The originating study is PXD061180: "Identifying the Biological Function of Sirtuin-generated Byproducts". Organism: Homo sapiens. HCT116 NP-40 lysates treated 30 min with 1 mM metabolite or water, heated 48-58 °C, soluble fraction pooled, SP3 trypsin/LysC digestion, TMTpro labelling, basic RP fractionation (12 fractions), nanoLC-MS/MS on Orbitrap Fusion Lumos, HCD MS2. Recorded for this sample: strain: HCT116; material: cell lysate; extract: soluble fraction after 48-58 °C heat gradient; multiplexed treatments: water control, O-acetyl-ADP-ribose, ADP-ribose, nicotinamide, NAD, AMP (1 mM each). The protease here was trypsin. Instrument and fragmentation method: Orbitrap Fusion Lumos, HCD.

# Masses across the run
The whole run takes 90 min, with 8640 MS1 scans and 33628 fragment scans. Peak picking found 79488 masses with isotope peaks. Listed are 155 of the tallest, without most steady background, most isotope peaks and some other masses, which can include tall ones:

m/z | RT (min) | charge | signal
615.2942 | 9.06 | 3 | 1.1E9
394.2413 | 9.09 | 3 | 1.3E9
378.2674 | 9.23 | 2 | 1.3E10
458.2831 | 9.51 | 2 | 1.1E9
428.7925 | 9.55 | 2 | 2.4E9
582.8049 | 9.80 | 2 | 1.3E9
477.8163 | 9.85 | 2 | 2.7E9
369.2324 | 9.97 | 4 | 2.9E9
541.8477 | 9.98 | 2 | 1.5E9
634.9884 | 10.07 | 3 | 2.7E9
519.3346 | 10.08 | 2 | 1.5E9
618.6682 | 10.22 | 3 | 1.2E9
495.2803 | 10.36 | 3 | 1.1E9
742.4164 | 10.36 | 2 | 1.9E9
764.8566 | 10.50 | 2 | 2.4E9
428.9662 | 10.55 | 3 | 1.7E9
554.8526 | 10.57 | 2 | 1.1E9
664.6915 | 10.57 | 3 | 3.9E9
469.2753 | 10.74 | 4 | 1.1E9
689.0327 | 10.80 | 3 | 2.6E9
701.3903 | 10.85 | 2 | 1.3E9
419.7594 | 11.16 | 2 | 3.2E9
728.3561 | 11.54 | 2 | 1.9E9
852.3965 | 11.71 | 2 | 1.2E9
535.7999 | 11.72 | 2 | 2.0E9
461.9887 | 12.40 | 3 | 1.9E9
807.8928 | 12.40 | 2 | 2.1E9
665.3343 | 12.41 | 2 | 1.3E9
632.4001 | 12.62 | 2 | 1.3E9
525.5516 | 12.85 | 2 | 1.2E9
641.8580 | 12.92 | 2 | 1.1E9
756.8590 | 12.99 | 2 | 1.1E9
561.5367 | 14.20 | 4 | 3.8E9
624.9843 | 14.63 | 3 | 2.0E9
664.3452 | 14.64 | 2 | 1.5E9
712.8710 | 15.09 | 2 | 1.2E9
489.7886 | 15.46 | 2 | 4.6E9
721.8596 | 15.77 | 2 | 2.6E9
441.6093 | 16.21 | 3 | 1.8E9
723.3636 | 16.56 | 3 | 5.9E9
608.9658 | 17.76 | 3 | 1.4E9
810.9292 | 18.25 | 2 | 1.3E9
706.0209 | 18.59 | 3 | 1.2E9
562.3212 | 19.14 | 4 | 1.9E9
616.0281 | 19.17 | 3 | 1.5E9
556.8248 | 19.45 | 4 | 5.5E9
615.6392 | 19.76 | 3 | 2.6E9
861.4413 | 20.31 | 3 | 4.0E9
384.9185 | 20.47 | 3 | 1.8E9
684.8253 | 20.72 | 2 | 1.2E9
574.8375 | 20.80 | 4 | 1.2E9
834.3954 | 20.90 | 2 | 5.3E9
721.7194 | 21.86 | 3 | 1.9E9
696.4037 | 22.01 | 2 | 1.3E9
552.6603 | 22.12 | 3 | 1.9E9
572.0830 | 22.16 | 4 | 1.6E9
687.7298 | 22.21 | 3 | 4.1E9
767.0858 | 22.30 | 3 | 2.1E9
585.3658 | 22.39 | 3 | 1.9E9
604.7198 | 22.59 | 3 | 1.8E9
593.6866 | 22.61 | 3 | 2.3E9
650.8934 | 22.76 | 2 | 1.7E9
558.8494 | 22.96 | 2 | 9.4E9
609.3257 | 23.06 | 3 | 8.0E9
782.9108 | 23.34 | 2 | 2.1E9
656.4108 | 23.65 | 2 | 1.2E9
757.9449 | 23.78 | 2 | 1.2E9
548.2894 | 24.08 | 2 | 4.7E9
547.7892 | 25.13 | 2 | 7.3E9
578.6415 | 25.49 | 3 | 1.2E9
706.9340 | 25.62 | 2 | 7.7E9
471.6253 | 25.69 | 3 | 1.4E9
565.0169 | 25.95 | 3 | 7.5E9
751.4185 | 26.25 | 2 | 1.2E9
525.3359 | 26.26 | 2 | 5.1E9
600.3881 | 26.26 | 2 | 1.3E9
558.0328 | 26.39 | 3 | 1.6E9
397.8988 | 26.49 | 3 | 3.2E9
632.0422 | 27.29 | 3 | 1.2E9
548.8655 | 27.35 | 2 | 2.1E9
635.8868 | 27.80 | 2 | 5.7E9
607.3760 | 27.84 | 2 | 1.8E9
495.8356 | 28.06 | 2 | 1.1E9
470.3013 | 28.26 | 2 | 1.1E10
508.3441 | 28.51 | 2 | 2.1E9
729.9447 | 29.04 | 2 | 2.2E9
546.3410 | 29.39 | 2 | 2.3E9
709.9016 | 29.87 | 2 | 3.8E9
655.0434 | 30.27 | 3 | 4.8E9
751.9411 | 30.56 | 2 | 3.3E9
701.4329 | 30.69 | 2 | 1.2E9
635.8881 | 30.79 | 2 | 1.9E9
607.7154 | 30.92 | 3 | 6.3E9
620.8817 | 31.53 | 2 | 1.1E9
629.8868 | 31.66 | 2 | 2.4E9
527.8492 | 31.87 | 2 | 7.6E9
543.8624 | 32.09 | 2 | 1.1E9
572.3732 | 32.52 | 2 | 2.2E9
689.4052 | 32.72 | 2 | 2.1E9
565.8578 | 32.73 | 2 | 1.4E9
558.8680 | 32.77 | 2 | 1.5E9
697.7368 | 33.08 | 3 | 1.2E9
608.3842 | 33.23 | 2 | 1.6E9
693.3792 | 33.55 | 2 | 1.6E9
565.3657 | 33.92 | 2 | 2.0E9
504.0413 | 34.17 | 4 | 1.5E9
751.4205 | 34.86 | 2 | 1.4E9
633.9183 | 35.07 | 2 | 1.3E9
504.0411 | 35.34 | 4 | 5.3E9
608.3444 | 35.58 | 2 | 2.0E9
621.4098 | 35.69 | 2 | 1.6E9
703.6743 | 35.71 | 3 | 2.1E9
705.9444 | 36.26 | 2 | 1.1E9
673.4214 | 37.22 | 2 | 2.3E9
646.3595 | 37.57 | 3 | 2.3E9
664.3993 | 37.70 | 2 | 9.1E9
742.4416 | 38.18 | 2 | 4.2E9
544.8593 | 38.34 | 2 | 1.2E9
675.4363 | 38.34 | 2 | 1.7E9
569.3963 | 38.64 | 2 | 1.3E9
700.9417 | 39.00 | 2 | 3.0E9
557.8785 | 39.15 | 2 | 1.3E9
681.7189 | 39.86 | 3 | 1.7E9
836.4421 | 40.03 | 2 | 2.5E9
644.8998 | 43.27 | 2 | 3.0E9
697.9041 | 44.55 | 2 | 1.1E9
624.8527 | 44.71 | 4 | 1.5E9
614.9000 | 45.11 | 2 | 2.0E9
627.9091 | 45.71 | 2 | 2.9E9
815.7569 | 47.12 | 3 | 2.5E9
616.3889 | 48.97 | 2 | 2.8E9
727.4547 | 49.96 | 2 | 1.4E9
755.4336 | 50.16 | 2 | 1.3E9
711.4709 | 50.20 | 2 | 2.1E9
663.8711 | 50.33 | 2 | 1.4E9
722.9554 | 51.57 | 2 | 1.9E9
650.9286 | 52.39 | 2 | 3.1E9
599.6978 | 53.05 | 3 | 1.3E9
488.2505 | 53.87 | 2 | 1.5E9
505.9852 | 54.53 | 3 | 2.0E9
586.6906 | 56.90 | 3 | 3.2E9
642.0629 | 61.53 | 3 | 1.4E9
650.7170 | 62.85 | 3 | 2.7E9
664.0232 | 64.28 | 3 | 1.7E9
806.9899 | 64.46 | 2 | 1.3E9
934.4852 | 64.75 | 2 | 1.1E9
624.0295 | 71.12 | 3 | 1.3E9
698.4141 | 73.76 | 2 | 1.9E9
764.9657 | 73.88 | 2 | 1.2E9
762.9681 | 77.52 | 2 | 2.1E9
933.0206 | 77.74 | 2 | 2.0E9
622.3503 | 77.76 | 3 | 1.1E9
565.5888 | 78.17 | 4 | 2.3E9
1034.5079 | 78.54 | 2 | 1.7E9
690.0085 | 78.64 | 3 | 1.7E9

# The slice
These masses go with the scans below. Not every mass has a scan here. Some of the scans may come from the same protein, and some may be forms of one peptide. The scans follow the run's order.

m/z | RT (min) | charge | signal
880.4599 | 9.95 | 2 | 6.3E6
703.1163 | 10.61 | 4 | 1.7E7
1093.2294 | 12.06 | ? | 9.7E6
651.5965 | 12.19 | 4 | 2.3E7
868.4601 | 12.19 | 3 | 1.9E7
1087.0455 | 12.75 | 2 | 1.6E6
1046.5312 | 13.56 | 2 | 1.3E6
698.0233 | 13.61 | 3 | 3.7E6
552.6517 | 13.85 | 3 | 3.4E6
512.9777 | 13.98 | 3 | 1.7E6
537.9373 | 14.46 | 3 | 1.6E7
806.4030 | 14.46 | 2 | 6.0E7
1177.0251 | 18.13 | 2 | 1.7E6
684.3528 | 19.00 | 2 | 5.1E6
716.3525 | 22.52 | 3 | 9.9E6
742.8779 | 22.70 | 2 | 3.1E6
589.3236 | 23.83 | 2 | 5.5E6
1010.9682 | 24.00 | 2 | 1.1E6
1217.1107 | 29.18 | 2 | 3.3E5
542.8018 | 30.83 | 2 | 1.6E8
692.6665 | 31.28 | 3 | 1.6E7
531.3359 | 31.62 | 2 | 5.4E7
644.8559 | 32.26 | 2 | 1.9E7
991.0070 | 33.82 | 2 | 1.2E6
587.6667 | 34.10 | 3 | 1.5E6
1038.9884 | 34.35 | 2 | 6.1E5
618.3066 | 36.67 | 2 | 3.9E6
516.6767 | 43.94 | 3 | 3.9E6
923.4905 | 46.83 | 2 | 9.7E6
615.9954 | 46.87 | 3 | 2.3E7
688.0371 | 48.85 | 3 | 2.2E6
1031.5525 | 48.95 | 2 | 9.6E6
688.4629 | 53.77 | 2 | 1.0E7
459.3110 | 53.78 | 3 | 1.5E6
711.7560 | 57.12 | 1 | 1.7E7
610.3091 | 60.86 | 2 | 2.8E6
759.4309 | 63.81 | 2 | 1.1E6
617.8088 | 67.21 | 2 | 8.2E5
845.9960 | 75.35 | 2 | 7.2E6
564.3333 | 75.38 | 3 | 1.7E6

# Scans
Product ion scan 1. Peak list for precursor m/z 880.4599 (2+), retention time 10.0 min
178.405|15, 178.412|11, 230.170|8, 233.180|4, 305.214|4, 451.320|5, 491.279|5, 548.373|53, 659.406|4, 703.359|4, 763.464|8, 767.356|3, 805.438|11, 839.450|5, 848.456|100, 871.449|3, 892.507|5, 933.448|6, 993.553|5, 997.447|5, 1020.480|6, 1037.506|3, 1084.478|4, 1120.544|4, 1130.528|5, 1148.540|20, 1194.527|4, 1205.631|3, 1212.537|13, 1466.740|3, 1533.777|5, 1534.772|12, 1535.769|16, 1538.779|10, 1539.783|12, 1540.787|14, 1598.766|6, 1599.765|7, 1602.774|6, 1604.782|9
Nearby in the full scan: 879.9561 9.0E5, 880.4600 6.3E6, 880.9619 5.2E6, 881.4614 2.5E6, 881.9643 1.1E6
Fragment ions:
451.320,y1 +K(+304.21)
548.373,y2 +P
763.464,y4 +SQ
892.507,y5 +E
993.553,y6 +T
491.279,b2 +(+304.21)-GE
767.356,b4 +M(+15.99)E
997.447,b6 +TE
1084.478,b7 +S
1212.537,b8 +Q
659.406,y3-NH3
1205.631,y8-CH4SO
703.359,b4-CH4SO
933.448,b6-CH4SO
1020.480,b7-CH4SO
1148.540,b8-CH4SO
1194.527,b8-H2O
848.456,parent-CH4SO 2+
871.449,parent-H2O 2+
305.214,whole tag
Possible sequences: {"(+304.21)-GEM(+15.99)ETESQPK(+304.21)": 0.90}
Protein: PABIR family member 2 (PABIR2, Q7Z309)

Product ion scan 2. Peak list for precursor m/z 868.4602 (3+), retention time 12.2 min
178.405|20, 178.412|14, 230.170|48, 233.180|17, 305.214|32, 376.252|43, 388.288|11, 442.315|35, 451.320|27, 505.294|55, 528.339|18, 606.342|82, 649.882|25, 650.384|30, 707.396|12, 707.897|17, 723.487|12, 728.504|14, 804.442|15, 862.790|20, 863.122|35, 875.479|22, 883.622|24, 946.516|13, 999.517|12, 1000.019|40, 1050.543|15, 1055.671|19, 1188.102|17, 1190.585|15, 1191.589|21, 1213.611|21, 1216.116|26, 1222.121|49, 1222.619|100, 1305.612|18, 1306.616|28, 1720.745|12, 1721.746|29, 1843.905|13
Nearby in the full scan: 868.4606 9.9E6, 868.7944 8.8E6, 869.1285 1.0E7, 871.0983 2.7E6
Fragment ions:
451.320,y1 +K(+304.21)
883.622,y2 +K(+304.21)
442.315,y2 2+
1055.671,y4 +GD
528.339,y4 2+
649.882,y6 2+ +NE
707.396,y7 2+ +D
999.517,y13 2+
376.252,b1 +(+304.21)-A
505.294,b2 +E
606.342,b3 +T
804.442,b5 +PT
875.479,b6 +A
946.516,b7 +A
1190.585,b9 +ED
1305.612,b10 +D
1720.745,b14
862.790,parent-NH3 3+
305.214,whole tag
650.384,y6 2+ isotope
707.897,y7 2+ isotope
863.122,parent-NH3 3+ isotope
1191.589,b9 isotope
1306.616,b10 isotope
Possible sequences: {"(+304.21)-AETPTAAEDDNEGDK(+304.21)K(+304.21)": 0.99}
Protein: Eukaryotic translation initiation factor 5B (EIF5B, O60841)

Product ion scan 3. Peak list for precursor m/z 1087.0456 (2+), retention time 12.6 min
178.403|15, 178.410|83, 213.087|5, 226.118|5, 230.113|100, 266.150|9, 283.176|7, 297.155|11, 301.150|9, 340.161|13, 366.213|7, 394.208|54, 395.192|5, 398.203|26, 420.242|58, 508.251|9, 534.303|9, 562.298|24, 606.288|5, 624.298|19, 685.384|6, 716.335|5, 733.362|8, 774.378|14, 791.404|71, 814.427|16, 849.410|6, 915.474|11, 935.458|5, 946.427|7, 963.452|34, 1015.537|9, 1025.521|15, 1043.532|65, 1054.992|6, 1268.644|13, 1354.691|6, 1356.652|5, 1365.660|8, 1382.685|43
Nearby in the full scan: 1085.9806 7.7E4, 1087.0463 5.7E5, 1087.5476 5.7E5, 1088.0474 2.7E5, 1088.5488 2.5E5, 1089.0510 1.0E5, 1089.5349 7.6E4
Fragment ions:
230.113,y2 +PN
301.150,y3 +A
398.203,y4 +P
791.404,y8
420.242,b1 +(+304.21)-D
685.384,b4 +PPA
814.427,b5 +E
915.474,b6 +T
1043.532,b7 +Q
1268.644,b9 +PQ
1382.685,b10 +N
213.087,y2-NH3
774.378,y8-NH3
1025.521,b7-H2O
1365.660,b10-NH3
1015.537,a7
1354.691,a10
226.118,int QP
266.150,int PPA
297.155,int PAQ
340.161,int PQN
394.208,int PPAQ
395.192,int PPAE
562.298,int PPAQPA
624.298,int PPAETQ
Possible sequences: {"(+304.21)-DPPAETQPQNPPAQPAPN": 0.99}
Protein: Putative lipid scramblase CLPTM1 (CLPTM1, O96005)

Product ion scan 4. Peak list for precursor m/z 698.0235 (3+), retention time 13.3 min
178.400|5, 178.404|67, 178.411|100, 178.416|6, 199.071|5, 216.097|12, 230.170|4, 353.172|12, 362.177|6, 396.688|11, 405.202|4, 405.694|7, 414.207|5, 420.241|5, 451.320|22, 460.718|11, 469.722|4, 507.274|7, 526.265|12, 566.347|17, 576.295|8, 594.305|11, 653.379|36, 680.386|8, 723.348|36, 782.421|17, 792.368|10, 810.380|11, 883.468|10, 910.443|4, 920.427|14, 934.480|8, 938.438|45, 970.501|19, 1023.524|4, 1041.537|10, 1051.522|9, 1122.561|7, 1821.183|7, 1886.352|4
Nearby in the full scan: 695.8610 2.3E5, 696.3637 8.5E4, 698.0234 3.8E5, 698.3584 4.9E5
Fragment ions:
451.320,y1 +K(+304.21)
566.347,y2 +D
653.379,y3 +S
782.421,y4 +E
883.468,y5 +T
970.501,y6 +S
1041.537,y7 +A
420.241,b1 +(+304.21)-D
507.274,b2 +S
594.305,b3 +S
723.348,b4 +E
810.380,b5 +S
938.438,b6 +Q
1051.522,b7 +L
1122.561,b8 +A
1023.524,y7-H2O
576.295,b3-H2O
792.368,b5-H2O
920.427,b6-H2O
910.443,a6
216.097,int SQ
Possible sequences: {"(+304.21)-DSSESQLASTESDK(+304.21)": 0.99}
Protein: Protein ARK2N (ARK2N, Q96B23)

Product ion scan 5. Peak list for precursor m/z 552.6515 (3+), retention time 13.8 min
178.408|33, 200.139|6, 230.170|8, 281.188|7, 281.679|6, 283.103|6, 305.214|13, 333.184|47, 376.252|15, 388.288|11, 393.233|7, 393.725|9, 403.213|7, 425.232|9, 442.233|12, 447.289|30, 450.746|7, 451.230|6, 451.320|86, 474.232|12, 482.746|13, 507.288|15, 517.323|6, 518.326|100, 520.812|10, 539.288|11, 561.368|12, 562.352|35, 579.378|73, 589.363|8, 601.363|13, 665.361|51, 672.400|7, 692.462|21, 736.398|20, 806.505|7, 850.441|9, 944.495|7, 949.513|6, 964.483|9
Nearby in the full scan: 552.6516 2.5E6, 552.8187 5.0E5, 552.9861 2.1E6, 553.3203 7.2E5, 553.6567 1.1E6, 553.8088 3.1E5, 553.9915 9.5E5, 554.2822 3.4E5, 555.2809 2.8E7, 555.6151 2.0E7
Fragment ions:
451.320,y1 +K(+304.21)
579.378,y2 +Q
692.462,y3 +L
806.505,y4 +N
376.252,b1 +(+304.21)-A
447.289,b2 +A
518.326,b3 +A
665.361,b4 +M(+15.99)
736.398,b5 +A
850.441,b6 +N
964.483,b7 +N
561.368,y2-H2O
562.352,y2-NH3
281.679,y2-NH3 2+
601.363,b4-CH4SO
672.400,b5-CH4SO
305.214,whole tag
Possible sequences: {"(+304.21)-AAAM(+15.99)ANNLQK(+304.21)": 0.99}
Protein: RNA-binding protein 39 (RBM39, Q14498)

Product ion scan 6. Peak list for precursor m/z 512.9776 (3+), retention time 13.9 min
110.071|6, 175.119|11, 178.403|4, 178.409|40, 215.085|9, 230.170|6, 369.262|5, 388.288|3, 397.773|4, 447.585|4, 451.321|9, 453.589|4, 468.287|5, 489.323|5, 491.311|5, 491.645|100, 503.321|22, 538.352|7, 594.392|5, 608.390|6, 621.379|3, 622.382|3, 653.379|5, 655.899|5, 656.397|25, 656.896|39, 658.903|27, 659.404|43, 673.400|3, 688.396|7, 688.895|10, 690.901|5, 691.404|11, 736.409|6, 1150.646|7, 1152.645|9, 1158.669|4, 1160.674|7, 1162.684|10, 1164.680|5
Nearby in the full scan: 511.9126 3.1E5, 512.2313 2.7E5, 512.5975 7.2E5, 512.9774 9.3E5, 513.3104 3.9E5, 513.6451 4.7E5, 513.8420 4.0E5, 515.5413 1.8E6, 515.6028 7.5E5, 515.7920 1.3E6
Fragment ions:
175.119,y1 +R
369.262,b1 2+ +(+304.21)-K(+304.21)
397.773,b2 2+ +G
503.321,b4 2+ +PN
608.390,b6 2+ +PL
736.409,y7-CH4SO
673.400,b7-NH3 2+
491.645,parent-CH4SO 3+
Possible sequences: {"(+304.21)-K(+304.21)GPNPLM(+15.99)R": 0.90}
Protein: 6-phosphofructo-2-kinase/fructose-2,6-bisphosphatase 3 (PFKFB3, Q16875)

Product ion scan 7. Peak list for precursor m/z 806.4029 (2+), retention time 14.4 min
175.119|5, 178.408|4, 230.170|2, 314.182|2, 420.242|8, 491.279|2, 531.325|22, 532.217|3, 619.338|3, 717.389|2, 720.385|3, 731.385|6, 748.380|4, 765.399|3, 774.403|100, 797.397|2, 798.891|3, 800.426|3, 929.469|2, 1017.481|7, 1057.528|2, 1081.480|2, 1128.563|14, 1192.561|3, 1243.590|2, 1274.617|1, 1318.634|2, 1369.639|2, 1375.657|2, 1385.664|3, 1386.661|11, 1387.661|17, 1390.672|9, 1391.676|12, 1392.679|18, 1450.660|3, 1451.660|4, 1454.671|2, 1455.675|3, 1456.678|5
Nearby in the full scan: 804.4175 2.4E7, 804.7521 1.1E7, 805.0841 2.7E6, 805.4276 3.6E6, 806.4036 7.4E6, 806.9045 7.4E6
Fragment ions:
175.119,y1 +R
531.325,y5
717.389,y7 +AD
1192.561,y11
420.242,b1 +(+304.21)-D
491.279,b2 +A
619.338,b3 +Q
748.380,b4 +E
1081.480,b7 +M(+15.99)AD
314.182,y3-NH3
800.426,y8-CH4SO
929.469,y9-CH4SO
1057.528,y10-CH4SO
1128.563,y11-CH4SO
1017.481,b7-CH4SO
1274.617,b10-CH4SO
720.385,a4
774.403,parent-CH4SO 2+
797.397,parent-H2O 2+
Possible sequences: {"(+304.21)-DAQEM(+15.99)ADSLGVR": 0.99}
Protein: Eukaryotic translation initiation factor 5B (EIF5B, O60841)

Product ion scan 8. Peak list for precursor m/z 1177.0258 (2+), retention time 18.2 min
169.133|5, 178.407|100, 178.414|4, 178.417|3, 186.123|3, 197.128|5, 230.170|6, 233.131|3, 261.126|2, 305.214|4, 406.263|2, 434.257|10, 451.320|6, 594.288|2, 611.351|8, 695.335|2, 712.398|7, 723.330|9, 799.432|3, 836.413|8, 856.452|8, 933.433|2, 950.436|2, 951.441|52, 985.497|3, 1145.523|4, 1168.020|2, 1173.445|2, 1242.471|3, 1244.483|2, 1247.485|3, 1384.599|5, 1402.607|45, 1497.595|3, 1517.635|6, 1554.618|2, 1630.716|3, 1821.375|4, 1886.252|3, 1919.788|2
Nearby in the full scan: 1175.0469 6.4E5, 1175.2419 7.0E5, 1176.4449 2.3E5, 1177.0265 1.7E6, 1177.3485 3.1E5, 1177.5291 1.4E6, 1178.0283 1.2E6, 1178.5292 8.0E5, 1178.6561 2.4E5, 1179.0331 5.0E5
Fragment ions:
451.320,y1 +K(+304.21)
611.351,y2 +C(+57.02)
712.398,y3 +T
799.432,y4 +S
856.452,y5 +G
985.497,y6 +E
1145.523,y7 +C(+57.02)
1402.607,y9 +PC(+57.02)
1517.635,y10 +D
1630.716,y11 +L
1919.788,y13 +C(+57.02)E
434.257,b1 +(+304.21)-E
594.288,b2 +C(+57.02)
723.330,b3 +E
836.413,b4 +L
951.441,b5 +D
1497.595,b9
1554.618,b10 +G
1384.599,y9-H2O
933.433,b5-H2O
406.263,a1
695.335,a3
1168.020,parent-H2O 2+
305.214,whole tag
Possible sequences: {"(+304.21)-EC(+57.02)ELDPC(+57.02)C(+57.02)EGSTC(+57.02)K(+304.21)": 0.99}
Protein: Disintegrin and metalloproteinase domain-containing protein 9 (ADAM9, Q13443)

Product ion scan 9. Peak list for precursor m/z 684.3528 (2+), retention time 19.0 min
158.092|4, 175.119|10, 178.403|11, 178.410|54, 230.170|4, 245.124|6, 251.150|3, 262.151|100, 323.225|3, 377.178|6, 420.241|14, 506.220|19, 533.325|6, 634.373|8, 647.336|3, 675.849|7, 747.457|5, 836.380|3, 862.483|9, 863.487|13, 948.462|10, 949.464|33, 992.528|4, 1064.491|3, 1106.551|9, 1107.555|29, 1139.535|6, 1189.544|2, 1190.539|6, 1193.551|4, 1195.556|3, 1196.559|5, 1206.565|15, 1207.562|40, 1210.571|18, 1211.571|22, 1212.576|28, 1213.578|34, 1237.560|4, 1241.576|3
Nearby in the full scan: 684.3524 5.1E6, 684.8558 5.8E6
Fragment ions:
175.119,y1 +R
262.151,y2 +S
377.178,y3 +D
506.220,y4 +E
948.462,y8
420.241,b1 +(+304.21)-D
533.325,b2 +L
634.373,b3 +T
747.457,b4 +L
862.483,b5 +D
1106.551,b7 +ED
158.092,y1-NH3
245.124,y2-NH3
Possible sequences: {"(+304.21)-DLTLDEDSR": 0.99}
Protein: Protein ARK2N (ARK2N, Q96B23)

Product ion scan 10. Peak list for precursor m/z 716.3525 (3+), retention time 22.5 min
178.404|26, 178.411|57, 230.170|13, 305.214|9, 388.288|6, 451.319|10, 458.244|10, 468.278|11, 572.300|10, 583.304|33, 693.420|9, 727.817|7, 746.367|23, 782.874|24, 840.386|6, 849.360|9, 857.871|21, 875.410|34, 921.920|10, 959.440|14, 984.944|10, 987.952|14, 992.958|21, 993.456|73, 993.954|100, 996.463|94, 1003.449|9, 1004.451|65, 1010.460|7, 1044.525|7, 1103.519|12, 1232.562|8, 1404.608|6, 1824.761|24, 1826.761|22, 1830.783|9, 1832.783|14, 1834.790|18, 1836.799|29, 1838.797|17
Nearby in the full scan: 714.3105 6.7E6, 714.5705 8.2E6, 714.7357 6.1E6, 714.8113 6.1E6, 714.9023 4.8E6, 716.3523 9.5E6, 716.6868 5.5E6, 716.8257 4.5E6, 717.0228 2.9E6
Fragment ions:
451.319,y1 +K(+304.21)
693.420,y4 +GAN
458.244,y6 2+ +AE(+21.98)
1044.525,y7 +E
572.300,y8 2+ +V
782.874,y11 2+ +YEE
840.386,y12 2+ +D
468.278,b1 +(+304.21)-Y
583.304,b2 +D
746.367,b3 +Y
875.410,b4 +E
1004.451,b5 +E
1103.519,b6 +V
1232.562,b7 +E
305.214,whole tag
Possible sequences: {"(+304.21)-YDYEEVEAEGANK(+304.21) with a sodium ion in place of a proton (+21.982 Da); the site is not settled": 0.90}
Protein: Phosphoglucomutase-1 (PGM1, P36871)

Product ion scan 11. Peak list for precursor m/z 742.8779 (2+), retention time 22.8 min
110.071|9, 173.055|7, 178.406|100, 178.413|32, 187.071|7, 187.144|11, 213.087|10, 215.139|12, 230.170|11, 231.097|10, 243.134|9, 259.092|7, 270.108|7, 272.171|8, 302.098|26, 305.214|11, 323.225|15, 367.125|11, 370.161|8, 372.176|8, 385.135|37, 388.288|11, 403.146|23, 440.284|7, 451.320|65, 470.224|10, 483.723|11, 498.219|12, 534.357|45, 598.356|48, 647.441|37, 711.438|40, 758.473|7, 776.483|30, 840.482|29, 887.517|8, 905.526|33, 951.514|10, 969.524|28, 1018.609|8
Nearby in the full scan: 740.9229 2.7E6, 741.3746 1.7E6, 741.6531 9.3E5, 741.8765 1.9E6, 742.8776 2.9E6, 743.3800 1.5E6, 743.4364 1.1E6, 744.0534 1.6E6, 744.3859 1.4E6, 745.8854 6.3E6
Fragment ions:
451.320,y1 +K(+304.21)
598.356,y2 +M(+15.99)
711.438,y3 +L
840.482,y4 +E
969.524,y5 +E
173.055,b2 +DG
302.098,b3 +E
403.146,b4 +T
534.357,y2-CH4SO
647.441,y3-CH4SO
776.483,y4-CH4SO
905.526,y5-CH4SO
951.514,y5-H2O
1018.609,y6-CH4SO
385.135,b4-H2O
498.219,b5-H2O
372.176,int LEE
305.214,whole tag
Possible sequences: {"DGETLEELM(+15.99)K(+304.21)": 0.99}
Protein: Plastin-3 (PLS3, P13797)

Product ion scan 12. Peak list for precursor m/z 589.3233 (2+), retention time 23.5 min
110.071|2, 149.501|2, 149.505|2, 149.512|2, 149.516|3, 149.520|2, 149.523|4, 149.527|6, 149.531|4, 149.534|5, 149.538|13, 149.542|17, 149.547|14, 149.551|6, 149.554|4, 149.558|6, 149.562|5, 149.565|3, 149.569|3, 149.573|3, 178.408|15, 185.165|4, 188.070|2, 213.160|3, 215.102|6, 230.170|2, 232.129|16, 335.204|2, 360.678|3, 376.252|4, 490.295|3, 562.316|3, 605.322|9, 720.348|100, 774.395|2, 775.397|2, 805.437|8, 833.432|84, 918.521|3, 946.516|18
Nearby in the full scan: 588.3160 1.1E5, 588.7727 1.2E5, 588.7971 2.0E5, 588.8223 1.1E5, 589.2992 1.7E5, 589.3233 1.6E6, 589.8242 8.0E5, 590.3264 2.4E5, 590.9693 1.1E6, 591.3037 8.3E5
Fragment ions:
232.129,y2 +VN
376.252,b1 +(+304.21)-A
490.295,b2 +N
605.322,b3 +D
720.348,b4 +D
833.432,b5 +I
946.516,b6 +I
215.102,y2-NH3
805.437,a5
918.521,a6
185.165,int IV-CO
213.160,int IV
Possible sequences: {"(+304.21)-ANDDIIVN": 0.99}
Protein: Plastin-3 (PLS3, P13797)

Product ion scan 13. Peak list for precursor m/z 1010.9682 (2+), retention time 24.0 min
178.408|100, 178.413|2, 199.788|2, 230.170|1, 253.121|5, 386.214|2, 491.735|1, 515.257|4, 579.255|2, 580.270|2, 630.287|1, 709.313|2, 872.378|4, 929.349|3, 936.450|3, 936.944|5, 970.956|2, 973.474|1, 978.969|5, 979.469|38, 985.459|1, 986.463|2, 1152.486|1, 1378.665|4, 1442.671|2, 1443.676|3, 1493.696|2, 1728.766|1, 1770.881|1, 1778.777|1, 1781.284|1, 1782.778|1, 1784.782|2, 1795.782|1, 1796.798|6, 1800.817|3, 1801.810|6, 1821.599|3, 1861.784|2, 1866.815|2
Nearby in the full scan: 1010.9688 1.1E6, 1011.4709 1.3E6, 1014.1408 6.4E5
Fragment ions:
579.255,y4
580.270,b2 +(+304.21)-C(+57.02)D
709.313,b3 +E
872.378,b4 +Y
985.459,b5 +I
1442.671,b9
386.214,y3-CH4SO
515.257,y4-CH4SO
630.287,y5-CH4SO
978.969,parent-CH4SO 2+
1443.676,b9 isotope
Possible sequences: {"(+304.21)-C(+57.02)DEYITQLDEM(+15.99)QR": 0.90}
Protein: Protein bicaudal D homolog 2 (BICD2, Q8TD16)

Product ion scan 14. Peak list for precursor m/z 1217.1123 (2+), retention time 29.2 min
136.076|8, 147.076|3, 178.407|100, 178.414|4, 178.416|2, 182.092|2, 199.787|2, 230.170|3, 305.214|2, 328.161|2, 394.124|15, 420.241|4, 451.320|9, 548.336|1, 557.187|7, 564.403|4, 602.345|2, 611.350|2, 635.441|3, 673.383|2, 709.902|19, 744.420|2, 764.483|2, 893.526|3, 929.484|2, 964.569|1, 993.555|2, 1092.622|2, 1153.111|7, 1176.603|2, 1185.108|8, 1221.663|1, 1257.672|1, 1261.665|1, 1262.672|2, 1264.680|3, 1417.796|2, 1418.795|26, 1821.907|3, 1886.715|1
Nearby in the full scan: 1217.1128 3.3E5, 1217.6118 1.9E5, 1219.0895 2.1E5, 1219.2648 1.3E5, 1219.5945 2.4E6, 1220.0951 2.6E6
Fragment ions:
451.320,y1 +K(+304.21)
564.403,y2 +L
635.441,y3 +A
764.483,y4 +E
893.526,y5 +E
964.569,y6 +A
1092.622,y7 +Q
1221.663,y8 +E
420.241,b1 +(+304.21)-D
602.345,b3-CH4SO
673.383,b4-CH4SO
744.420,b5-CH4SO
1185.108,parent-CH4SO 2+
305.214,whole tag
Possible sequences: {"(+304.21)-DM(+15.99)VAAM(+15.99)EQEQAEEALK(+304.21)": 0.90}
Protein: Selenocysteine insertion sequence-binding protein 2-like (SECISBP2L, Q93073)

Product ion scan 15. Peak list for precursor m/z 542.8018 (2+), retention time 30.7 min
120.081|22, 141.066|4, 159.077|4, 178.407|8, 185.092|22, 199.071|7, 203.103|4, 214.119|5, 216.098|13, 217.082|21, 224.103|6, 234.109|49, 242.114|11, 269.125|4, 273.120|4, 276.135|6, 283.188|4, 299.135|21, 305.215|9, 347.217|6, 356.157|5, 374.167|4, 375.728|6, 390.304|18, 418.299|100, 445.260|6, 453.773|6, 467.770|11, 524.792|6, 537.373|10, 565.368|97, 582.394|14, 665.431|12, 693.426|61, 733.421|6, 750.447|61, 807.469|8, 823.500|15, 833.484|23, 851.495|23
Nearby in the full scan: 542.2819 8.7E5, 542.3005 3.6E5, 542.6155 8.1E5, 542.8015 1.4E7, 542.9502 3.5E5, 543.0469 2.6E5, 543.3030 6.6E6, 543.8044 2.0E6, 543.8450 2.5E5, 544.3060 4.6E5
Fragment ions:
234.109,y2 +TN
418.299,b1 +(+304.21)-L
565.368,b2 +F
693.426,b3 +Q
750.447,b4 +G
851.495,b5 +T
216.098,y2-H2O
217.082,y2-NH3
374.167,y4-H2O
733.421,b4-NH3
833.484,b5-H2O
390.304,a1
537.373,a2
665.431,a3
823.500,a5
141.066,int GT-H2O
159.077,int GT
185.092,int TT-H2O
203.103,int TT
276.135,int FQ
120.081,immonium F
305.215,whole tag
Possible sequences: {"(+304.21)-LFQGTTN": 0.98}
Protein: PABIR family member 2 (PABIR2, Q7Z309)

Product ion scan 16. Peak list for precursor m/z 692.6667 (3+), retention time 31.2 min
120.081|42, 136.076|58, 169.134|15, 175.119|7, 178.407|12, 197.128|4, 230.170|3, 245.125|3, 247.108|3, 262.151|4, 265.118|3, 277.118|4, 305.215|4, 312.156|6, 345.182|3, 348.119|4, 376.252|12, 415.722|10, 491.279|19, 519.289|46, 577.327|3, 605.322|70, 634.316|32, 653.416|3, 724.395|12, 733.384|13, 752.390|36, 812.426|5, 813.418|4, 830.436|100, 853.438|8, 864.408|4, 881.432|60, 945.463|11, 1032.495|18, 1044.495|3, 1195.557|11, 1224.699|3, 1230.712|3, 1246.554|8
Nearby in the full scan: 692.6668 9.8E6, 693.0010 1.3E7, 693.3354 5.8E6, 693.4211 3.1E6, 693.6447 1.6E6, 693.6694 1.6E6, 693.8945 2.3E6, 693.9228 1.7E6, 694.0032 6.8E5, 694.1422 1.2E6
Fragment ions:
175.119,y1 +R
262.151,y2 +S
519.289,y5 +GSI
634.316,y6 +D
733.384,y7 +V
830.436,y8 +P
415.722,y8 2+
945.463,y9 +D
1032.495,y10 +S
1195.557,y11 +Y
376.252,b1 +(+304.21)-A
491.279,b2 +D
605.322,b3 +N
752.390,b4 +F
881.432,b5 +E
1044.495,b6 +Y
1246.554,b8 +SD
245.125,y2-NH3
812.426,y8-H2O
813.418,y8-NH3
864.408,b5-NH3
577.327,a3
724.395,a4
853.438,a5
169.134,int PV-CO
197.128,int PV
277.118,int FE
312.156,int DPV
120.081,immonium F
136.076,immonium Y
305.215,whole tag
Possible sequences: {"(+304.21)-ADNFEYSDPVDGSISR": 0.99}
Protein: Phosphoglucomutase-1 (PGM1, P36871)

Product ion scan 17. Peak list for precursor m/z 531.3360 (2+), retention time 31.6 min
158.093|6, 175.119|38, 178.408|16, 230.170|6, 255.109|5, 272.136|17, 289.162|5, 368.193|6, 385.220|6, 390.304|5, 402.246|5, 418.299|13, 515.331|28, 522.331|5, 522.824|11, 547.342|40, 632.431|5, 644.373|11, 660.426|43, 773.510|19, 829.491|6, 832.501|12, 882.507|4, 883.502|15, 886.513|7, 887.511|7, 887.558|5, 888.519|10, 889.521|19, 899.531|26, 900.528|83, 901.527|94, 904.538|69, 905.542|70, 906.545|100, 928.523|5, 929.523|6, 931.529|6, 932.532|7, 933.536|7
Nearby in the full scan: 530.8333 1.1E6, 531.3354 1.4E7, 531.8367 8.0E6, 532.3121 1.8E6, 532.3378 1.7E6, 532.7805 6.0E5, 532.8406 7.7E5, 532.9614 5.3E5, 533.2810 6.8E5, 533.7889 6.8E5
Fragment ions:
175.119,y1 +R
289.162,y3 +GG
402.246,y4 +L
515.331,y5 +L
644.373,y6 +E
418.299,b1 +(+304.21)-L
547.342,b2 +E
660.426,b3 +L
773.510,b4 +L
887.558,b6 +GG
158.093,y1-NH3
272.136,y3-NH3
385.220,y4-NH3
390.304,a1
632.431,a3
522.331,parent-H2O 2+
522.824,parent-NH3 2+
Possible sequences: {"(+304.21)-LELLGGR": 0.60, "(+304.21)-LELGLGR": 0.10}

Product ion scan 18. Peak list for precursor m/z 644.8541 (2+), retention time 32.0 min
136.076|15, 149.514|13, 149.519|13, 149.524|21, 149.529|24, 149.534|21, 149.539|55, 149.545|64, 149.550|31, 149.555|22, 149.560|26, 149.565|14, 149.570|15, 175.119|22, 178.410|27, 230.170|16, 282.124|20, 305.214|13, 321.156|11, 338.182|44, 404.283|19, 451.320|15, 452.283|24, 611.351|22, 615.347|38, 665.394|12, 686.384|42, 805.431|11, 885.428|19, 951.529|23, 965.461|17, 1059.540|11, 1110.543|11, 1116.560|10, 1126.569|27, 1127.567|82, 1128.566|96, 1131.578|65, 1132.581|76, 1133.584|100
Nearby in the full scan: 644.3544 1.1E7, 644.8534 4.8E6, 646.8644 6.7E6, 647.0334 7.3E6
Fragment ions:
175.119,y1 +R
338.182,y2 +Y
404.283,b1 +(+304.21)-V
665.394,b3 +FN
321.156,y2-NH3
136.076,immonium Y
305.214,whole tag
Possible sequences: {"(+304.21)-VFNVGEYR via the M+1 peak": 0.60}
Protein: 6-phosphofructo-2-kinase/fructose-2,6-bisphosphatase 3 (PFKFB3, Q16875), if the peptide is right

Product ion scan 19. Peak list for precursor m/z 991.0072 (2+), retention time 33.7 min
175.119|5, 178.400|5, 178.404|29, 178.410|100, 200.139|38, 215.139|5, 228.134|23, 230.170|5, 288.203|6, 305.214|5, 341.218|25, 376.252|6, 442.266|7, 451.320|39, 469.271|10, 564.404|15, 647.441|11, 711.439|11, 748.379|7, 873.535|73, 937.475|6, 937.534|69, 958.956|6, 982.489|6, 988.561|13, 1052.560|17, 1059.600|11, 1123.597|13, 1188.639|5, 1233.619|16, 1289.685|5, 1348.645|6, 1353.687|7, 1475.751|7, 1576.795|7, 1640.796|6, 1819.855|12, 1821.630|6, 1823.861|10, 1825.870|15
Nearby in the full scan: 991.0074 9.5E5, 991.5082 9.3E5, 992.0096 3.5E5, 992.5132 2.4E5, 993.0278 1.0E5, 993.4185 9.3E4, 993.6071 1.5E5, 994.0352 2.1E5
Fragment ions:
451.320,y1 +K(+304.21)
564.404,y2 +I
711.439,y3 +M(+15.99)
937.534,y5 +PE
1052.560,y6 +D
1123.597,y7 +A
1353.687,y9 +TE
1640.796,y12 +TGE
228.134,b2 +NL
341.218,b3 +L
442.266,b4 +T
647.441,y3-CH4SO
873.535,y5-CH4SO
988.561,y6-CH4SO
1059.600,y7-CH4SO
1188.639,y8-CH4SO
1289.685,y9-CH4SO
1475.751,y11-CH4SO
1576.795,y12-CH4SO
200.139,a2
982.489,parent-NH3 2+
215.139,int LT
305.214,whole tag
Possible sequences: {"NLLTGETEADPEM(+15.99)IK(+304.21)": 0.99}
Protein: Putative lipid scramblase CLPTM1 (CLPTM1, O96005)

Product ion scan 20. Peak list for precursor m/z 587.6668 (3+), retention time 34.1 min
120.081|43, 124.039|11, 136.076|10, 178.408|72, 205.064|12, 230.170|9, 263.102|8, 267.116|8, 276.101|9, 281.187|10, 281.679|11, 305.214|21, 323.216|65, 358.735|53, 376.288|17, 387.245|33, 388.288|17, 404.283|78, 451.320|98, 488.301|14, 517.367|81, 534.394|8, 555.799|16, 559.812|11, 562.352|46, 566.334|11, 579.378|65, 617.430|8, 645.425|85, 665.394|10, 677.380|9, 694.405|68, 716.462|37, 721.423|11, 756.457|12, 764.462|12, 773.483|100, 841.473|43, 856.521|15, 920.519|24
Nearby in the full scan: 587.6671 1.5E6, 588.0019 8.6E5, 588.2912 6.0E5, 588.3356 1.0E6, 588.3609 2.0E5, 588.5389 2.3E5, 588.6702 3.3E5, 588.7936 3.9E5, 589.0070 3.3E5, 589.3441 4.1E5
Fragment ions:
451.320,y1 +K(+304.21)
579.378,y2 +Q
694.405,y3 +D
841.473,y4 +F
404.283,b1 +(+304.21)-V
517.367,b2 +I
645.425,b3 +Q
716.462,b4 +A
773.483,b5 +G
920.519,b6 +M(+15.99)
562.352,y2-NH3
281.679,y2-NH3 2+
677.380,y3-NH3
756.457,b5-NH3
856.521,b6-CH4SO
376.288,a1
617.430,a3
566.334,parent-CH4SO 3+
205.064,int GM(+15.99)
263.102,int FD
276.101,int AGM(+15.99)
120.081,immonium F
305.214,whole tag
Possible sequences: {"(+304.21)-VIQAGM(+15.99)FDQK(+304.21)": 0.99}
Protein: SWI/SNF-related matrix-associated actin-dependent regulator of chromatin subfamily A member 4 (SMARCA4, P51532) (or a close relative)

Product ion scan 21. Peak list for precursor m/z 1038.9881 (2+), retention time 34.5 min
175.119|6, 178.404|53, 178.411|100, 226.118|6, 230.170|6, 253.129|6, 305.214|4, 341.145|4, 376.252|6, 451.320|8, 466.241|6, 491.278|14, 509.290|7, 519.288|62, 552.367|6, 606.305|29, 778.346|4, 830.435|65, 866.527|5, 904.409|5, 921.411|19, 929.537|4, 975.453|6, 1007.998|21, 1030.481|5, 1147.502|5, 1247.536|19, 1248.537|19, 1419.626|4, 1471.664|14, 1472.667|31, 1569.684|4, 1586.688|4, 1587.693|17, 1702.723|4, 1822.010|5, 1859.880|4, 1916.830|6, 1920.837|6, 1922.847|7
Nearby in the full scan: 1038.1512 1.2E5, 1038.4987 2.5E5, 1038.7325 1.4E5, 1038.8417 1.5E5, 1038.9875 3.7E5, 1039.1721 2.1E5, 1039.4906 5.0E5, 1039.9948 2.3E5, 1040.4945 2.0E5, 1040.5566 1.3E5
Relative to scan 16, this peptide measures about 0.98 Da heavier. The peaks in common include scan 16's b1, b2, y1, y5 and y8. Moved by the same mass: scan 16's b3 to 606.305, b8 to 1247.536.
Fragment ions:
175.119,y1 +R
519.288,y5
830.435,y8 +PVD
1471.664,y13
1586.688,y14 +N(+0.98)
376.252,b1 +(+304.21)-A
491.278,b2 +D
606.305,b3 +N(+0.98)
1247.536,b8
1702.723,b13
1030.481,parent-NH3 2+
305.214,whole tag
1248.537,b8 isotope
Possible sequences: {"(+304.21)-ADN(+0.98)FEYSDPVDGSISR": 0.90}
Protein: Phosphoglucomutase-1 (PGM1, P36871)

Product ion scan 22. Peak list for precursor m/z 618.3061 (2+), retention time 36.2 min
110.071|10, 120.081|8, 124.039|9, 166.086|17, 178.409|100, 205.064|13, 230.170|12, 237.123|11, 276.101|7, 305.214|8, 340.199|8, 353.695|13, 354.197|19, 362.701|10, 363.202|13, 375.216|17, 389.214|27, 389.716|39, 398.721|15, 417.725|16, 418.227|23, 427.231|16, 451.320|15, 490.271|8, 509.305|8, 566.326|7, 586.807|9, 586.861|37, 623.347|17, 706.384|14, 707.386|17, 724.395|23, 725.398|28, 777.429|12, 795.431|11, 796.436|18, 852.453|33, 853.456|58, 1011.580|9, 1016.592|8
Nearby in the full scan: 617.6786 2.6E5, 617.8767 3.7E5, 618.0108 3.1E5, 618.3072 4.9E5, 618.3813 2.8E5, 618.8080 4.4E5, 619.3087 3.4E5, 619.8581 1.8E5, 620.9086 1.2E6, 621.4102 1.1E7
Fragment ions:
166.086,y1 +F
237.123,y2 +A
509.305,b2 +(+304.21)-GF
566.326,b3 +G
623.347,b4 +G
724.395,b5 +T
795.431,b6 +A
852.453,b7 +G
706.384,b5-H2O
777.429,b6-H2O
276.101,int AGM(+15.99)
120.081,immonium F
305.214,whole tag
Possible sequences: {"(+304.21)-GFGGTAGM(+15.99)AF": 0.99}
Protein: Disintegrin and metalloproteinase domain-containing protein 9 (ADAM9, Q13443)

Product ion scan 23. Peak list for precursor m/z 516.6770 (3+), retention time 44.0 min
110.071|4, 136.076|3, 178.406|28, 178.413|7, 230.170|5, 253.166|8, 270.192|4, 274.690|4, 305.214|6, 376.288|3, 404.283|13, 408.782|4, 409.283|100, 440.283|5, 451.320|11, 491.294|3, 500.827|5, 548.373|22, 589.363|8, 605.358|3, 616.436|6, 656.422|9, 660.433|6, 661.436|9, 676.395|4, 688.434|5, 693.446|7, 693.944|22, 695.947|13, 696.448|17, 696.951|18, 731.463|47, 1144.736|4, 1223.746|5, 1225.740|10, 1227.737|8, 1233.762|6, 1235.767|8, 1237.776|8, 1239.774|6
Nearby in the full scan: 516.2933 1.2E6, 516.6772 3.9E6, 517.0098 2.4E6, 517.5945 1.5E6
Fragment ions:
451.320,y1 +K(+304.21)
548.373,y2 +P
274.690,y2 2+
409.283,y4 2+ +LR
1144.736,y7 +LVD
404.283,b1 +(+304.21)-V
616.436,b3 +LV
731.463,b4 +D
500.827,b6 2+ +LR
376.288,a1
270.192,int LR
305.214,whole tag
Possible sequences: {"(+304.21)-VLVDLRPK(+304.21)": 0.95}
Protein: Serine hydroxymethyltransferase, mitochondrial (SHMT2, P34897)

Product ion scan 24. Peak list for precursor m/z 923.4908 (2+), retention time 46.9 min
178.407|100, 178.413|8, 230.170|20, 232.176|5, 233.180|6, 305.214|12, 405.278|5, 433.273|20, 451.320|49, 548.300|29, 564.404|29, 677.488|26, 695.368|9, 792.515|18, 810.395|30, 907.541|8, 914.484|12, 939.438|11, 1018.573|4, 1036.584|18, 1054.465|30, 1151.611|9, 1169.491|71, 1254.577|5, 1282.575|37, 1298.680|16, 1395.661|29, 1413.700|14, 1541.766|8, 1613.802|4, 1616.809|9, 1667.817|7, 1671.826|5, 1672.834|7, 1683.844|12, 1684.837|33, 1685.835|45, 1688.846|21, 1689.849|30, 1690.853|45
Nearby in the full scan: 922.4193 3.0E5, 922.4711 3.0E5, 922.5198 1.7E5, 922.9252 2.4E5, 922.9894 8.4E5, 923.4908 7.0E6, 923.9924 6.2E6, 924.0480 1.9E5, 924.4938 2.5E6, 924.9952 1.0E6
Fragment ions:
451.320,y1 +K(+304.21)
564.404,y2 +L
677.488,y3 +I
792.515,y4 +D
907.541,y5 +D
1036.584,y6 +E
1151.611,y7 +D
1298.680,y8 +F
1413.700,y9 +D
433.273,b1 +(+304.21)-Q
548.300,b2 +D
695.368,b3 +F
810.395,b4 +D
939.438,b5 +E
1054.465,b6 +D
1169.491,b7 +D
1282.575,b8 +I
1395.661,b9 +L
1018.573,y6-H2O
405.278,a1
1254.577,a8
914.484,parent-H2O 2+
305.214,whole tag
Possible sequences: {"(+304.21)-QDFDEDDILK(+304.21)": 0.99}
Protein: Eukaryotic translation initiation factor 5B (EIF5B, O60841)

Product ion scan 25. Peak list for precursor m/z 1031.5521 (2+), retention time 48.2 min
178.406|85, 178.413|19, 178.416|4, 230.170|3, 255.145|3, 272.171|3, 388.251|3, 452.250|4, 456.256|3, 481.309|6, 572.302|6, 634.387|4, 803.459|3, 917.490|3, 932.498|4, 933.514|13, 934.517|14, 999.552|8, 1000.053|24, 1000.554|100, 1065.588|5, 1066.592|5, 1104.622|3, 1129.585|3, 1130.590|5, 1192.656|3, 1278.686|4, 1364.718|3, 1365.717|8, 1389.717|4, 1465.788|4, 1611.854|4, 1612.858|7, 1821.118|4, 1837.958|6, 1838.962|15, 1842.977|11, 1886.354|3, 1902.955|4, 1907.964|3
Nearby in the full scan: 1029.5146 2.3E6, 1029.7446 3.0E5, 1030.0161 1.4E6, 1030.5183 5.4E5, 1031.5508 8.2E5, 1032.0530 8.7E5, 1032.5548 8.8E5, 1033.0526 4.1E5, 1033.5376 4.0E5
Fragment ions:
272.171,y2 +PR
456.256,y4 +PS
933.514,y9
1364.718,y14
452.250,b1 +(+304.21)-M(+15.99)
1129.585,b8
255.145,y2-NH3
634.387,b3-CH4SO
1065.588,b8-CH4SO
999.552,parent-CH4SO 2+
934.517,y9 isotope
1066.592,b8-CH4SO isotope
Possible sequences: {"(+304.21)-M(+15.99)FVSSSGLPPSPVPSPR": 0.90}
Protein: PABIR family member 2 (PABIR2, Q7Z309)

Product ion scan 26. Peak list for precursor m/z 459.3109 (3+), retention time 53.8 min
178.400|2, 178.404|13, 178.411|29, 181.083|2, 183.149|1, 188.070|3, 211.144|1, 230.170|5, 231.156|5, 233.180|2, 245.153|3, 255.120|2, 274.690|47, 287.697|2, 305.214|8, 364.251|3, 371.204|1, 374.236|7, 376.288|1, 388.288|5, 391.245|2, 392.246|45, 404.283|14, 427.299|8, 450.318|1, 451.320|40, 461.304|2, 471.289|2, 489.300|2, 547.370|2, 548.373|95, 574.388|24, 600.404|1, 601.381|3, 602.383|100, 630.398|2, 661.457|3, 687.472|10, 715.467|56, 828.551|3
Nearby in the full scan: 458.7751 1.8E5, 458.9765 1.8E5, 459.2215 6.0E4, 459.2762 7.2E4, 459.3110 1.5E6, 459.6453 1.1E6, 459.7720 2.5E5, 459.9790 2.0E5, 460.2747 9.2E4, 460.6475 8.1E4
Fragment ions:
451.320,y1 +K(+304.21)
548.373,y2 +P
274.690,y2 2+
661.457,y3 +L
392.246,b1 +(+304.21)-S
489.300,b2 +P
602.383,b3 +I
715.467,b4 +L
828.551,b5 +L
471.289,b2-H2O
364.251,a1
461.304,a2
574.388,a3
687.472,a4
183.149,int PI-CO
211.144,int PI
305.214,whole tag
Possible sequences: {"(+304.21)-SPILLPK(+304.21)": 0.98}
Protein: Protein bicaudal D homolog 2 (BICD2, Q8TD16)

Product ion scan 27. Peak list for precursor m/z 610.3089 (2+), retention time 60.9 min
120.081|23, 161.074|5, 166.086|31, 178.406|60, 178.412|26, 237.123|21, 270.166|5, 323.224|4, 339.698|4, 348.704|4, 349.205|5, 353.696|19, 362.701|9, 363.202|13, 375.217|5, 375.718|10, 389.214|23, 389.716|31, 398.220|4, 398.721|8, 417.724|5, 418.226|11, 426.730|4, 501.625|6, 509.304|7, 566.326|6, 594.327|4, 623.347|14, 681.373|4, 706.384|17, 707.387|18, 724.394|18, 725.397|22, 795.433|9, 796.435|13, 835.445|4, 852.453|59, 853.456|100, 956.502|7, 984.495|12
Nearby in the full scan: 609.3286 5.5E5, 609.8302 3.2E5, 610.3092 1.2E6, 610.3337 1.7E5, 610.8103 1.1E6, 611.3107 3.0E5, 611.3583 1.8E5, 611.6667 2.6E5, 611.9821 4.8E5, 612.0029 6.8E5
Against scan 22, the neutral mass is about 15.99 Da lighter. The peaks in common include that scan's b2, b3, b4, b5, b6, b7, y1 and y2.
Fragment ions:
166.086,y1 +F
237.123,y2 +A
509.304,b2 +(+304.21)-GF
566.326,b3 +G
623.347,b4 +G
724.394,b5 +T
795.433,b6 +A
852.453,b7 +G
706.384,b5-H2O
120.081,immonium F
Possible sequences: {"(+304.21)-GFGGTAGMAF": 0.99}
Protein: Disintegrin and metalloproteinase domain-containing protein 9 (ADAM9, Q13443)

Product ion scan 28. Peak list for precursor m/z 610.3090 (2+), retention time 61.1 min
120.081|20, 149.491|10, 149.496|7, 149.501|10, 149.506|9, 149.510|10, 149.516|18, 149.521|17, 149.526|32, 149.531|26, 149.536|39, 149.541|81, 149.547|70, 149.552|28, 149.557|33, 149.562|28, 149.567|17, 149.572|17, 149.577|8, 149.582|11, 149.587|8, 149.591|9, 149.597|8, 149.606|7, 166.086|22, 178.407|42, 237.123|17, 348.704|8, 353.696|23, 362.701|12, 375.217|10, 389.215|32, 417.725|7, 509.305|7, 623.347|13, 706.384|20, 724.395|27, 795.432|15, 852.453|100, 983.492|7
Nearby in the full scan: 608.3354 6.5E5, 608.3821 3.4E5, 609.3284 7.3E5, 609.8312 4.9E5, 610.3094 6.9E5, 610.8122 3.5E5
The same precursor as scan 27 and at about the same time. The peaks in common include scan 27's b2, b4, b5, b6, b7, y1 and y2.
Fragment ions:
166.086,y1 +F
237.123,y2 +A
509.305,b2 +(+304.21)-GF
623.347,b4 +GG
724.395,b5 +T
795.432,b6 +A
852.453,b7 +G
983.492,b8 +M
706.384,b5-H2O
120.081,immonium F
Possible sequences: {"(+304.21)-GFGGTAGMAF": 0.99}
Protein: Disintegrin and metalloproteinase domain-containing protein 9 (ADAM9, Q13443)

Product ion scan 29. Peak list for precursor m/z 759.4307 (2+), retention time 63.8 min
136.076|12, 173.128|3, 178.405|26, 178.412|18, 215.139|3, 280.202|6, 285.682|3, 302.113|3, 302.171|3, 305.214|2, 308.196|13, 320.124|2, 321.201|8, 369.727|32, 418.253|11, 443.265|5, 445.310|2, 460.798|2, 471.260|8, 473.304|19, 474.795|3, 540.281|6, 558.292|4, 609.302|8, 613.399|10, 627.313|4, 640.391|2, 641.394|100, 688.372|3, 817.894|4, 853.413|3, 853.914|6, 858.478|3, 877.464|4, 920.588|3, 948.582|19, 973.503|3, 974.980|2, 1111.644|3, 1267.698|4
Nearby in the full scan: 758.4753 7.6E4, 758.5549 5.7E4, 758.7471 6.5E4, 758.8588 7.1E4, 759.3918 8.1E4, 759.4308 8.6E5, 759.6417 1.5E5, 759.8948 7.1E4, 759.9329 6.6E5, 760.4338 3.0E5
Fragment ions:
877.464,y8
473.304,b2 +(+304.21)-PA
641.394,b4 +PA
948.582,b7 +PPL
1111.644,b8 +Y
215.139,y2-H2O
302.171,y3-H2O
1267.698,b10-H2O
445.310,a2
613.399,a4
920.588,a7
308.196,int PPL
471.260,int PPLY
558.292,int PPLYS
136.076,immonium Y
305.214,whole tag
Possible sequences: {"(+304.21)-PAPAPPLYSSLT": 0.90}
Protein: Disintegrin and metalloproteinase domain-containing protein 9 (ADAM9, Q13443)

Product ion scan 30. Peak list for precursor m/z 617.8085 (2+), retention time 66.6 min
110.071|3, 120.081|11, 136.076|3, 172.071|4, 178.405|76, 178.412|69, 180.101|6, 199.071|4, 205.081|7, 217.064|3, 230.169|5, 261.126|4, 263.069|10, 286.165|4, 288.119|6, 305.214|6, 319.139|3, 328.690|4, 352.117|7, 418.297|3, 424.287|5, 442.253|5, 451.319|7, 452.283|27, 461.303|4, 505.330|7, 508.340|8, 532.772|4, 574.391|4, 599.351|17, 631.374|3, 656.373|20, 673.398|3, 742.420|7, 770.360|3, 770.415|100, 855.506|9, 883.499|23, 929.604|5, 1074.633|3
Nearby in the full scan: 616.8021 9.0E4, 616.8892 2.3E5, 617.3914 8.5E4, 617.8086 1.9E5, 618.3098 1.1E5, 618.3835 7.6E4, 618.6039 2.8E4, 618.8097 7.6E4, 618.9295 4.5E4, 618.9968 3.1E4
Fragment ions:
205.081,y2 +DA
352.117,y3 +M(+15.99)
452.283,b1 +(+304.21)-F
599.351,b2 +F
656.373,b3 +G
770.415,b4 +N
883.499,b5 +L
288.119,y3-CH4SO
424.287,a1
742.420,a4
855.506,a5
172.071,int GN
261.126,int LM(+15.99)
263.069,int M(+15.99)D
319.139,int FGN
120.081,immonium F
305.214,whole tag
Possible sequences: {"(+304.21)-FFGNLM(+15.99)DA": 0.99}
Protein: Phosphoglucomutase-1 (PGM1, P36871)

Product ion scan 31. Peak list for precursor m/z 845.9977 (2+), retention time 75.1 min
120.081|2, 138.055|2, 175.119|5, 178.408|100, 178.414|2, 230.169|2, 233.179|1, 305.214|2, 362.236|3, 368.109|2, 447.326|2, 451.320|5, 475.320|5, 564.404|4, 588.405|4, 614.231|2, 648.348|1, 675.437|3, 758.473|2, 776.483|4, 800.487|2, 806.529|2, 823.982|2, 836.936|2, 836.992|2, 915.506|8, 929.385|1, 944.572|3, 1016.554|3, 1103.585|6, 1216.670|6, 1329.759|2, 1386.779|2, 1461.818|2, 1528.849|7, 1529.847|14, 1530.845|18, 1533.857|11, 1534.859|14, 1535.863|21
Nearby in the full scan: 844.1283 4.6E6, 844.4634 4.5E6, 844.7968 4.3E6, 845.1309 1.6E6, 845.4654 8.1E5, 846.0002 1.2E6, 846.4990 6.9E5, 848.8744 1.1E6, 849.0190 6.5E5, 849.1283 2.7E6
Fragment ions:
175.119,y1 +R
648.348,y5
915.506,y8 +PAV
1016.554,y9 +T
1103.585,y10 +S
1216.670,y11 +L
1329.759,y12 +I
362.236,b1 +(+304.21)-G
475.320,b2 +I
588.405,b3 +L
675.437,b4 +S
776.483,b5 +T
944.572,b7 +PA
758.473,b5-H2O
447.326,a2
836.992,parent-H2O 2+
305.214,whole tag
Possible sequences: {"(+304.21)-GILSTPAVSC(+57.02)IIR": 0.99}
Protein: Phosphoglucomutase-1 (PGM1, P36871) (or a close relative)

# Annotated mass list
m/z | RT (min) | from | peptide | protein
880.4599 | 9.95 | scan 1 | (+304.21)-GEM(+15.99)ETESQPK(+304.21) | PABIR2
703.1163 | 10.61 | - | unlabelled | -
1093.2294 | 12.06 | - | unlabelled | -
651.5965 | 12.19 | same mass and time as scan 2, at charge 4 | (+304.21)-AETPTAAEDDNEGDK(+304.21)K(+304.21) | EIF5B
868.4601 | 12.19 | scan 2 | (+304.21)-AETPTAAEDDNEGDK(+304.21)K(+304.21) | EIF5B
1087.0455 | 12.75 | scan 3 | (+304.21)-DPPAETQPQNPPAQPAPN | CLPTM1
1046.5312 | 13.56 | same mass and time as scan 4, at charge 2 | (+304.21)-DSSESQLASTESDK(+304.21) | ARK2N
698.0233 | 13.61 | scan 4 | (+304.21)-DSSESQLASTESDK(+304.21) | ARK2N
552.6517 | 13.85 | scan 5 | (+304.21)-AAAM(+15.99)ANNLQK(+304.21) | RBM39
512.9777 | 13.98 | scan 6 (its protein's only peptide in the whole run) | (+304.21)-K(+304.21)GPNPLM(+15.99)R | PFKFB3 (rests on one peptide)
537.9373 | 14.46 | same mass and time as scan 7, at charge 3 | (+304.21)-DAQEM(+15.99)ADSLGVR | EIF5B
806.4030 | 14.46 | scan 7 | (+304.21)-DAQEM(+15.99)ADSLGVR | EIF5B
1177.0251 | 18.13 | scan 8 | (+304.21)-EC(+57.02)ELDPC(+57.02)C(+57.02)EGSTC(+57.02)K(+304.21) | ADAM9
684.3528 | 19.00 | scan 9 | (+304.21)-DLTLDEDSR | ARK2N
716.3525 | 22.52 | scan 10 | (+304.21)-YDYEEVEAEGANK(+304.21) and a sodium ion in place of a proton (+21.982 Da), position not fixed by the fragments | PGM1
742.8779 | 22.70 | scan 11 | DGETLEELM(+15.99)K(+304.21) | PLS3
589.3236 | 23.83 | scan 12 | (+304.21)-ANDDIIVN | PLS3
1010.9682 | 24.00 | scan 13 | (+304.21)-C(+57.02)DEYITQLDEM(+15.99)QR | BICD2
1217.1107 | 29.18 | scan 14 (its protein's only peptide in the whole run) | (+304.21)-DM(+15.99)VAAM(+15.99)EQEQAEEALK(+304.21) | SECISBP2L (rests on one peptide)
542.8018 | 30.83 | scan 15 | (+304.21)-LFQGTTN | PABIR2
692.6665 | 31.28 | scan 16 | (+304.21)-ADNFEYSDPVDGSISR | PGM1
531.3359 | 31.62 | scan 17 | (+304.21)-LELLGGR (uncertain) | -
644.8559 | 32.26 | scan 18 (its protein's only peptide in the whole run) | (+304.21)-VFNVGEYR via the M+1 peak (uncertain) | PFKFB3, if the peptide is right (rests on one peptide)
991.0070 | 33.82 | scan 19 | NLLTGETEADPEM(+15.99)IK(+304.21) | CLPTM1
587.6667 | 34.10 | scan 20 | (+304.21)-VIQAGM(+15.99)FDQK(+304.21) | SMARCA4 (or a close relative)
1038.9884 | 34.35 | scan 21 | (+304.21)-ADN(+0.98)FEYSDPVDGSISR | PGM1
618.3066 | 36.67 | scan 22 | (+304.21)-GFGGTAGM(+15.99)AF | ADAM9
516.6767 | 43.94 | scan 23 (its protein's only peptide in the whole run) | (+304.21)-VLVDLRPK(+304.21) | SHMT2 (rests on one peptide)
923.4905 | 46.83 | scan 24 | (+304.21)-QDFDEDDILK(+304.21) | EIF5B
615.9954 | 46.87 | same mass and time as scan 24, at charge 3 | (+304.21)-QDFDEDDILK(+304.21) | EIF5B
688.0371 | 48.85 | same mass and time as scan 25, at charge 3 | (+304.21)-M(+15.99)FVSSSGLPPSPVPSPR | PABIR2
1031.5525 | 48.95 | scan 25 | (+304.21)-M(+15.99)FVSSSGLPPSPVPSPR | PABIR2
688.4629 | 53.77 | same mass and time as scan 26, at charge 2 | (+304.21)-SPILLPK(+304.21) | BICD2
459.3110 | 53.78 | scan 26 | (+304.21)-SPILLPK(+304.21) | BICD2
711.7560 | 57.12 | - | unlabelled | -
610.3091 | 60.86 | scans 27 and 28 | (+304.21)-GFGGTAGMAF | ADAM9
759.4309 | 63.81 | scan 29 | (+304.21)-PAPAPPLYSSLT | ADAM9
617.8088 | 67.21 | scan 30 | (+304.21)-FFGNLM(+15.99)DA | PGM1
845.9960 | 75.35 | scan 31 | (+304.21)-GILSTPAVSC(+57.02)IIR | PGM1 (or a close relative)
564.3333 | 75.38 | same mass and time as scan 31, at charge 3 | (+304.21)-GILSTPAVSC(+57.02)IIR | PGM1 (or a close relative)

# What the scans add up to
- Scans 1, 15 and 25: 3 peptides of PABIR family member 2 (PABIR2, Q7Z309). These scans cover residues 127-143, 168-177 and 179-185 of its 247 residues.
- Scans 2, 7 and 24: 3 peptides of Eukaryotic translation initiation factor 5B (EIF5B, O60841). These scans cover residues 51-60, 299-314 and 1044-1055 of its 1220 residues.
- Scans 3 and 19: 2 peptides of Putative lipid scramblase CLPTM1 (CLPTM1, O96005). These scans cover residues 34-51 and 210-224 of its 669 residues.
- Scans 4 and 9: 2 peptides of Protein ARK2N (ARK2N, Q96B23). These scans cover residues 65-78 and 391-399 of its 404 residues.
- Scans 8, 22, 27, 28 and 29: 3 peptides of Disintegrin and metalloproteinase domain-containing protein 9 (ADAM9, Q13443). These scans cover residues 308-317, 435-448 and 808-819 of its 819 residues.
- Scans 10, 16, 21, 30 and 31: 4 peptides of Phosphoglucomutase-1 (PGM1, P36871). These scans cover residues 92-104, 361-368, 428-440 and 471-486 of its 562 residues. 1 of the peptides could also come from a close relative.
- Scans 11 and 12: 2 peptides of Plastin-3 (PLS3, P13797). These scans cover residues 257-266 and 519-526 of its 630 residues.
- Scans 13 and 26: 2 peptides of Protein bicaudal D homolog 2 (BICD2, Q8TD16). These scans cover residues 582-588 and 754-766 of its 824 residues.